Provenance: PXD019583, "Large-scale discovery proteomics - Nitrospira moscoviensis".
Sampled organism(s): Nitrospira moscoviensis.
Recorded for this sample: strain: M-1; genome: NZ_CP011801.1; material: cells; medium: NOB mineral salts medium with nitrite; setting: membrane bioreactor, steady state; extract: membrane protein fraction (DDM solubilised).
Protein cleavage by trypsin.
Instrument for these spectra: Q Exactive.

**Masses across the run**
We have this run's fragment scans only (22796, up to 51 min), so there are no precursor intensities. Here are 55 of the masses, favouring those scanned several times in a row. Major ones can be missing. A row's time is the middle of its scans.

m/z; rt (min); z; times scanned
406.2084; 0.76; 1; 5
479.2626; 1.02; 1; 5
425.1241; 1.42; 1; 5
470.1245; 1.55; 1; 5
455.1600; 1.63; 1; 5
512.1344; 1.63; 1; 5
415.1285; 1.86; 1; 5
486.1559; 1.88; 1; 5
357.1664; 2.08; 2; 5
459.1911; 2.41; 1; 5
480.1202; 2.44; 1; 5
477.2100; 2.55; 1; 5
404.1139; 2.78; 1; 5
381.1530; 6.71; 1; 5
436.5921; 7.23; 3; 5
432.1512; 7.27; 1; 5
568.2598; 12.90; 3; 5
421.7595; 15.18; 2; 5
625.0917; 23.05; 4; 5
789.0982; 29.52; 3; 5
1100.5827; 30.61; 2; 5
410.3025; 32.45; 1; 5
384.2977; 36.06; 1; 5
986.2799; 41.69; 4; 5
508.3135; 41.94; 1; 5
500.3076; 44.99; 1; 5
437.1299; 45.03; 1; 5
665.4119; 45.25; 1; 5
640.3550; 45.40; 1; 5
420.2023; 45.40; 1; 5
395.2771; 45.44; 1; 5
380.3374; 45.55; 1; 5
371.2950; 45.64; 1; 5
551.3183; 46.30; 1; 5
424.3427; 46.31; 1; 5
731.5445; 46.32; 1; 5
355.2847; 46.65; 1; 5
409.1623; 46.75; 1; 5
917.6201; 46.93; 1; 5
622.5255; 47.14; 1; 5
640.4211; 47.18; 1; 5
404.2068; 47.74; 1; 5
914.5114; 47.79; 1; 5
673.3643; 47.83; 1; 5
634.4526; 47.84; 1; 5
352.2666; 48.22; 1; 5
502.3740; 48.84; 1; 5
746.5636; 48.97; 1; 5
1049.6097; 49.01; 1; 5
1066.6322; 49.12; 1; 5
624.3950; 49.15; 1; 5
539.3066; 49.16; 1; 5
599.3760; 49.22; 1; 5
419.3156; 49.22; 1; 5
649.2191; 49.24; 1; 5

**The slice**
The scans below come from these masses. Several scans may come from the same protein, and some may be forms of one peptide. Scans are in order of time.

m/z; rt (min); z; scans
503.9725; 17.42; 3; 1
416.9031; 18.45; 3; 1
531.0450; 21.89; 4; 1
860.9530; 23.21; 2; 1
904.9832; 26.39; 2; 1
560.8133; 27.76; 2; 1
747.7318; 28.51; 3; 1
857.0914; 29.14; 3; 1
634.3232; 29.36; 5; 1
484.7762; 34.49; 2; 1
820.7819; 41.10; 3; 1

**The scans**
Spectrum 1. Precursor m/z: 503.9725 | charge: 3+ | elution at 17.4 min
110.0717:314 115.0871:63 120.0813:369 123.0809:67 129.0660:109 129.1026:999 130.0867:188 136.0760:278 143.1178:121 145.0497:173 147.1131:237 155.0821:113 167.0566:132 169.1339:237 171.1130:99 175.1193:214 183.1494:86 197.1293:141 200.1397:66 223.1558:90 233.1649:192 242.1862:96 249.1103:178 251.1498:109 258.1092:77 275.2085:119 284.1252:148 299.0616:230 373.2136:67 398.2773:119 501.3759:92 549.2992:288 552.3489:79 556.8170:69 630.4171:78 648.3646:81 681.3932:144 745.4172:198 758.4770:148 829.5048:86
Best candidate: KIGVPGEAGAELLKK
Est. probability: 99%
Other contenders: nothing close
Fragment ions: {"y1": 147.1131, "y2": 275.2085, "y4": 501.3759, "y5": 630.4171, "y7": 758.4770, "y8": 829.5048, "y11²⁺": 556.8170, "b2": 242.1862, "b4": 398.2773, "b6": 552.3489, "b7": 681.3932, "y1-H2O": 129.1026, "y1-NH3": 130.0867, "internal-GEA": 258.1092, "internal-PGE": 284.1252}

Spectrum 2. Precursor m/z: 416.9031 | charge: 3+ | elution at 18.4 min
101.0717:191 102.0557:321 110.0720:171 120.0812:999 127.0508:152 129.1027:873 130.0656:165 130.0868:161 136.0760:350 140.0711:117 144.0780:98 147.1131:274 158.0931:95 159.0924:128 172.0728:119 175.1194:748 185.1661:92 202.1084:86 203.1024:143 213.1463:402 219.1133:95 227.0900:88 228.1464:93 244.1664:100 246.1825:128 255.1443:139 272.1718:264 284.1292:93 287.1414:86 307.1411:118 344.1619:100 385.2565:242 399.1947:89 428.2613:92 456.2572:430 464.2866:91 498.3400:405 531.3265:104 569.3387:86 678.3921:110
Best candidate: ARVELSEAFVK
Est. probability: 99%
Other contenders: nothing close
Fragment ions: {"y1": 147.1131, "y2": 246.1825, "y4": 464.2866, "b2": 228.1464, "b4": 456.2572, "b5": 569.3387, "y1-H2O": 129.1027, "y1-NH3": 130.0868, "a4": 428.2613, "imm(E)": 102.0557, "imm(F)": 120.0812}

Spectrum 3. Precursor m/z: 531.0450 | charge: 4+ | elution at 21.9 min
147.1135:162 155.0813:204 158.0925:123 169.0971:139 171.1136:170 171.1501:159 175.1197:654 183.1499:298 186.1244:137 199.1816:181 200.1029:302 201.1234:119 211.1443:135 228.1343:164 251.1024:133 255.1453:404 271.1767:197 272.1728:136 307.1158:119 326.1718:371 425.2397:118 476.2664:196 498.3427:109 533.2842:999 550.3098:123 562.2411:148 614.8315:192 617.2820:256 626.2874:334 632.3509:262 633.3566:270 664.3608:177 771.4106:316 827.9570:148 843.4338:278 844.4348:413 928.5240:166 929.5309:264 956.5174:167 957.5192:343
Best candidate: AGAVAPLDVVEAGQEVQRRR
Est. probability: 90%
Other contenders: nothing close
Fragment ions: {"y1": 175.1197, "y9²⁺": 550.3098, "y10²⁺": 614.8315, "y11²⁺": 664.3608, "y12³⁺": 476.2664, "y13²⁺": 771.4106, "y14²⁺": 827.9570, "b3": 200.1029, "y1-NH3": 158.0925, "internal-GAV": 228.1343, "internal-PLD": 326.1718, "internal-PLDV": 425.2397}
Further peaks fit a co-eluting peptide: AGDRVVTSGLVGGFPR (3+), giving y2 272.1728, y5 533.2842, y6 632.3509, b9 843.4338, b10 956.5174

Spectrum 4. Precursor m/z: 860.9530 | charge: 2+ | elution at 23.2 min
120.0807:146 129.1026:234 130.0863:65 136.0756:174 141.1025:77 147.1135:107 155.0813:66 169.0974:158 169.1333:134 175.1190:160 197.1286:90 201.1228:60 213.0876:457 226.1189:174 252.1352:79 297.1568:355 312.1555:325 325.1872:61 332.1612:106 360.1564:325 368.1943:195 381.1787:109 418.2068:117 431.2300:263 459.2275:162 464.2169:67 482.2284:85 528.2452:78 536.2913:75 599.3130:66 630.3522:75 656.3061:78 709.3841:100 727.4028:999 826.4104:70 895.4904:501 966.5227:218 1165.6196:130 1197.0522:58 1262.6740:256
Best candidate: VPDFPAQAPAPPGETVK
Est. probability: 99%
Other contenders: nothing close
Fragment ions: {"y1": 147.1135, "y6": 630.3522, "y7": 727.4028, "y9": 895.4904, "y10": 966.5227, "y12": 1165.6196, "y13": 1262.6740, "b2": 197.1286, "b3": 312.1555, "b4": 459.2275, "b8": 826.4104, "y1-H2O": 129.1026, "y1-NH3": 130.0863, "y7-H2O": 709.3841, "a2": 169.1333, "a4": 431.2300, "internal-PA-CO": 141.1025, "internal-PG": 155.0813, "internal-PA": 169.0974, "internal-TV": 201.1228, "internal-PD": 213.0876, "internal-PPG": 252.1352, "internal-PAQ": 297.1568, "internal-PDF": 360.1564, "internal-PAQA": 368.1943, "internal-PPGE": 381.1787, "internal-PPGET": 482.2284, "internal-PDFPA": 528.2452, "internal-PDFPAQ": 656.3061, "imm(F)": 120.0807}

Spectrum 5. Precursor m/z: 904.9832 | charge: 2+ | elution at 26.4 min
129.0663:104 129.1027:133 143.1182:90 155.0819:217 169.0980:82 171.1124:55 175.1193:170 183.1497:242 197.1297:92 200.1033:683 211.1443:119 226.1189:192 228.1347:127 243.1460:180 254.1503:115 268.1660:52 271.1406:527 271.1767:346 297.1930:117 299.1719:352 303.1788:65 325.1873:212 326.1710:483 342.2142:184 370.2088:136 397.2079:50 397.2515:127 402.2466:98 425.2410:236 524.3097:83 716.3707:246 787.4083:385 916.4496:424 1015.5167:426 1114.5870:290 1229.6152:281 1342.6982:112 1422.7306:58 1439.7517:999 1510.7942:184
Best candidate: AGAVAPLDVVEAGQEVQR
Est. probability: 99%
Other contenders: nothing close
Fragment ions: {"y1": 175.1193, "y2": 303.1788, "y3": 402.2466, "y6": 716.3707, "y7": 787.4083, "y8": 916.4496, "y9": 1015.5167, "y10": 1114.5870, "y11": 1229.6152, "y12": 1342.6982, "y13": 1439.7517, "y14": 1510.7942, "b2": 129.0663, "b3": 200.1033, "b4": 299.1719, "b5": 370.2088, "y13-NH3": 1422.7306, "a4": 271.1767, "a5": 342.2142, "internal-AV-CO": 143.1182, "internal-AP": 169.0980, "internal-AV": 171.1124, "internal-PL-CO": 183.1497, "internal-PL": 211.1443, "internal-VQ": 228.1347, "internal-VAP": 268.1660, "internal-PLD": 326.1710, "internal-APLD": 397.2079, "internal-PLDV": 425.2410, "internal-PLDVV": 524.3097}

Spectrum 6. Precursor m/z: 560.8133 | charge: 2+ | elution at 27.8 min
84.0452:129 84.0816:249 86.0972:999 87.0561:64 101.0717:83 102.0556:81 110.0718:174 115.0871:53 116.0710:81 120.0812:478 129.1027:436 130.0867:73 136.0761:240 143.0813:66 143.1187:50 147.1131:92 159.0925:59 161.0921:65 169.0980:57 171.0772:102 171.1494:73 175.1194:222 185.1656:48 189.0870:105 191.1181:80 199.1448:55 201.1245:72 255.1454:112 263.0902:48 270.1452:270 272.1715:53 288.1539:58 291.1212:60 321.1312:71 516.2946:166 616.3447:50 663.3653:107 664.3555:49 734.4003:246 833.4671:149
Best candidate: STVVAFPFPR
Est. probability: 99%
Other contenders: nothing close
Fragment ions: {"y1": 175.1194, "y2": 272.1715, "y4": 516.2946, "y5": 663.3653, "y6": 734.4003, "y7": 833.4671, "b2": 189.0870, "b3": 288.1539, "y2-NH3": 255.1454, "b2-H2O": 171.0772, "b3-H2O": 270.1452, "a2": 161.0921, "imm(F)": 120.0812}

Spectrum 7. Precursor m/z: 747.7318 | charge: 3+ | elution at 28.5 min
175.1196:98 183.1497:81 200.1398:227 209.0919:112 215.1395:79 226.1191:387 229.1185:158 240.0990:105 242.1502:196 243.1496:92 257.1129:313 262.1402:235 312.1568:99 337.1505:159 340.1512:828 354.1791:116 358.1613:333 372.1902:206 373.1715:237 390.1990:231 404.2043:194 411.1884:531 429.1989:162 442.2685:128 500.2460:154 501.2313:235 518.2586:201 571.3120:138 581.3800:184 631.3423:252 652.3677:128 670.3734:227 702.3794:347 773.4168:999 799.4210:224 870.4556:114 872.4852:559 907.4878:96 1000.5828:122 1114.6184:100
Best candidate: SISKPEGTPRGPQVYTMAPPK
Est. probability: 45%
Other contenders: nothing close
Fragment ions: {"y7²⁺": 404.2043, "b15²⁺": 799.4210}

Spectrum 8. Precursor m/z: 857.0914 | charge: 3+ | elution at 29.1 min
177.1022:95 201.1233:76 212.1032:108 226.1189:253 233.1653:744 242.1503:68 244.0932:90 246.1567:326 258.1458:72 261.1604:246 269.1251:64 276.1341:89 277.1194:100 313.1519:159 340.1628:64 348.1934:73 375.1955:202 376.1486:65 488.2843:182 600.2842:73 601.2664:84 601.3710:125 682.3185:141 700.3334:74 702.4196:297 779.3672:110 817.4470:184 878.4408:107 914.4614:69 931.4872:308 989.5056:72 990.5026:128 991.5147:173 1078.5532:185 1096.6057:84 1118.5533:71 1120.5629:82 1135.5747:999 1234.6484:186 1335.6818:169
Best candidate: FISSSNPQSGTQTVGFNDTLIEAR
Est. probability: 99%
Other contenders: nothing close
Fragment ions: {"y2": 246.1567, "y3": 375.1955, "y4": 488.2843, "y5": 601.3710, "y6": 702.4196, "y7": 817.4470, "y8": 931.4872, "y9": 1078.5532, "y10": 1135.5747, "y11": 1234.6484, "y12": 1335.6818, "b2": 261.1604, "b3": 348.1934, "y8-NH3": 914.4614, "y10-NH3": 1118.5533, "a2": 233.1653, "internal-IS": 201.1233, "internal-NP": 212.1032, "internal-PQ": 226.1189, "internal-TVG": 258.1458, "internal-PQS": 313.1519, "internal-NPQ": 340.1628, "internal-SSSN": 376.1486}

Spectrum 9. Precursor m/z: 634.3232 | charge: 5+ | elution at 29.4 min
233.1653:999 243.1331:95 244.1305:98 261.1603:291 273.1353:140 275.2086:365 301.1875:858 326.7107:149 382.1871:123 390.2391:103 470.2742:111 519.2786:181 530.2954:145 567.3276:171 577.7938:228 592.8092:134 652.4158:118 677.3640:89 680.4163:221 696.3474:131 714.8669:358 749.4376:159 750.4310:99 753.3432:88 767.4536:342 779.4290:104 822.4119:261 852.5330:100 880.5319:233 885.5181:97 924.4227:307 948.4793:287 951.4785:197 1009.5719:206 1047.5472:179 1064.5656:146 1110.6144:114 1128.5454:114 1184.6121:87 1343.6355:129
Best candidate: IAREPISLETPIGEEEDSHLGDFIEDKK
Est. probability: 99%
Other contenders: nothing close
Fragment ions: {"y2": 275.2086, "y3": 390.2391, "y4": 519.2786, "y6": 779.4290, "y8": 951.4785, "y9": 1064.5656, "y16²⁺": 924.4227, "b4": 470.2742, "b5": 567.3276, "b6": 680.4163, "b7": 767.4536, "b8": 880.5319, "b9": 1009.5719, "b10": 1110.6144, "y9-NH3": 1047.5472, "y10-NH3": 1184.6121, "y10-NH3²⁺": 592.8092, "b7-H2O": 749.4376, "a6": 652.4158, "a8": 852.5330, "internal-FI-CO": 233.1653, "internal-LE": 243.1331, "internal-DK": 244.1305, "internal-FI": 261.1603}

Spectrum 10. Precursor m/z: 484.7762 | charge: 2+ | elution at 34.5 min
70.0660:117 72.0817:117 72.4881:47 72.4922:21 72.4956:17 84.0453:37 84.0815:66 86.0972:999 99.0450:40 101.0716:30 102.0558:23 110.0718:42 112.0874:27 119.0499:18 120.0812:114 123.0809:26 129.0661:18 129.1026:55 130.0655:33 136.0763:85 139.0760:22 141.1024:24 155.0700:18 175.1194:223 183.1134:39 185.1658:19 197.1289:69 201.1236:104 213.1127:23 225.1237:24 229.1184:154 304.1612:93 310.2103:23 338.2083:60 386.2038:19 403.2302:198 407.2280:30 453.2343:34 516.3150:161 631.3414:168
Best candidate: [Gln->pyro-Glu]-QLLDIVER
Est. probability: 99%
Other contenders: nothing close
Fragment ions: {"y1": 175.1194, "y2": 304.1612, "y3": 403.2302, "y4": 516.3150, "y5": 631.3414, "b2": 225.1237, "b3": 338.2083, "b4": 453.2343, "y3-NH3": 386.2038, "a1": 84.0453, "a2": 197.1289, "a3": 310.2103, "internal-LD-CO": 201.1236, "internal-LD": 229.1184, "imm(V)": 72.0817, "imm(L/I)": 86.0972, "imm(Q)": 101.0716, "imm(E)": 102.0558, "imm(R-NH3)": 112.0874}

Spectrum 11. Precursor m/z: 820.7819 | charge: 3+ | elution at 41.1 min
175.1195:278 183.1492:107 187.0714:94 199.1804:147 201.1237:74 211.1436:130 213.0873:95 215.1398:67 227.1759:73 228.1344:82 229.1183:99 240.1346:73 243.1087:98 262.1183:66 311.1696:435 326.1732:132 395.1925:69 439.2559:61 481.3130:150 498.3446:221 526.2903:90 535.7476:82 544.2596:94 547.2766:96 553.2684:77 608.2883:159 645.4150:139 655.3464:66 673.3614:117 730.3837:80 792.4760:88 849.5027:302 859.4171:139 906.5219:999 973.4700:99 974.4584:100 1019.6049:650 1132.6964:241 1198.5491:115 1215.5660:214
Best candidate: IPDLSFGENNQLILGGFFPLLR
Est. probability: 98%
Other contenders: nothing close
Fragment ions: {"y1": 175.1195, "y4": 498.3446, "y5": 645.4150, "y6": 792.4760, "y7": 849.5027, "y8": 906.5219, "y9": 1019.6049, "y10": 1132.6964, "b2": 211.1436, "b3": 326.1732, "b4": 439.2559, "b5": 526.2903, "b6": 673.3614, "b7": 730.3837, "b8": 859.4171, "b9": 973.4700, "b11": 1215.5660, "y4-NH3": 481.3130, "b6-H2O": 655.3464, "b11-NH3": 1198.5491, "a2": 183.1492, "internal-GE": 187.0714, "internal-LI-CO": 199.1804, "internal-LS": 201.1237, "internal-PD": 213.0873, "internal-LI": 227.1759, "internal-LGG": 228.1344, "internal-DL": 229.1183, "internal-NQ": 243.1087, "internal-GGF": 262.1183}

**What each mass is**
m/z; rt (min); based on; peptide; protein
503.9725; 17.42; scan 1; KIGVPGEAGAELLKK; rpoD
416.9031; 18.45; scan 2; ARVELSEAFVK; nrtB
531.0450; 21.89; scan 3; AGAVAPLDVVEAGQEVQRRR; Putative Outer membrane efflux protein (A0A0K2GI97)
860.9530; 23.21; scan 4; VPDFPAQAPAPPGETVK; Putative Outer membrane efflux protein (A0A0K2GI97)
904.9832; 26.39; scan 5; AGAVAPLDVVEAGQEVQR; Putative Outer membrane efflux protein (A0A0K2GI97)
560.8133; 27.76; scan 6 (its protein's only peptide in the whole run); STVVAFPFPR; DUF502 domain-containing protein (A0A0K2G7U6) (rests on one peptide)
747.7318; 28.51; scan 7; SISKPEGTPRGPQVYTMAPPK (only a guess); -
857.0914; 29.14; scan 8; FISSSNPQSGTQTVGFNDTLIEAR; Putative Outer membrane efflux protein (A0A0K2GI97)
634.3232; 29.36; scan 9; IAREPISLETPIGEEEDSHLGDFIEDKK; rpoD
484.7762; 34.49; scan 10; [Gln->pyro-Glu]-QLLDIVER; YcfA family protein (A0A0K2GHA0)
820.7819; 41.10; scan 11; IPDLSFGENNQLILGGFFPLLR; Putative Outer membrane efflux protein (A0A0K2GI97)

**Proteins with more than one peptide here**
- Scans 1 and 9: 2 peptides of RNA polymerase sigma factor SigA (rpoD, A0A0K2G9K6). These scans cover residues 284-298 and 491-518 of its 605 residues.
- Scans 3, 4, 5, 8 and 11: 5 peptides of Putative Outer membrane efflux protein (NITMOv2_4293, A0A0K2GI97). These scans cover residues 88-111, 131-152, 225-244 and 279-295 of its 492 residues.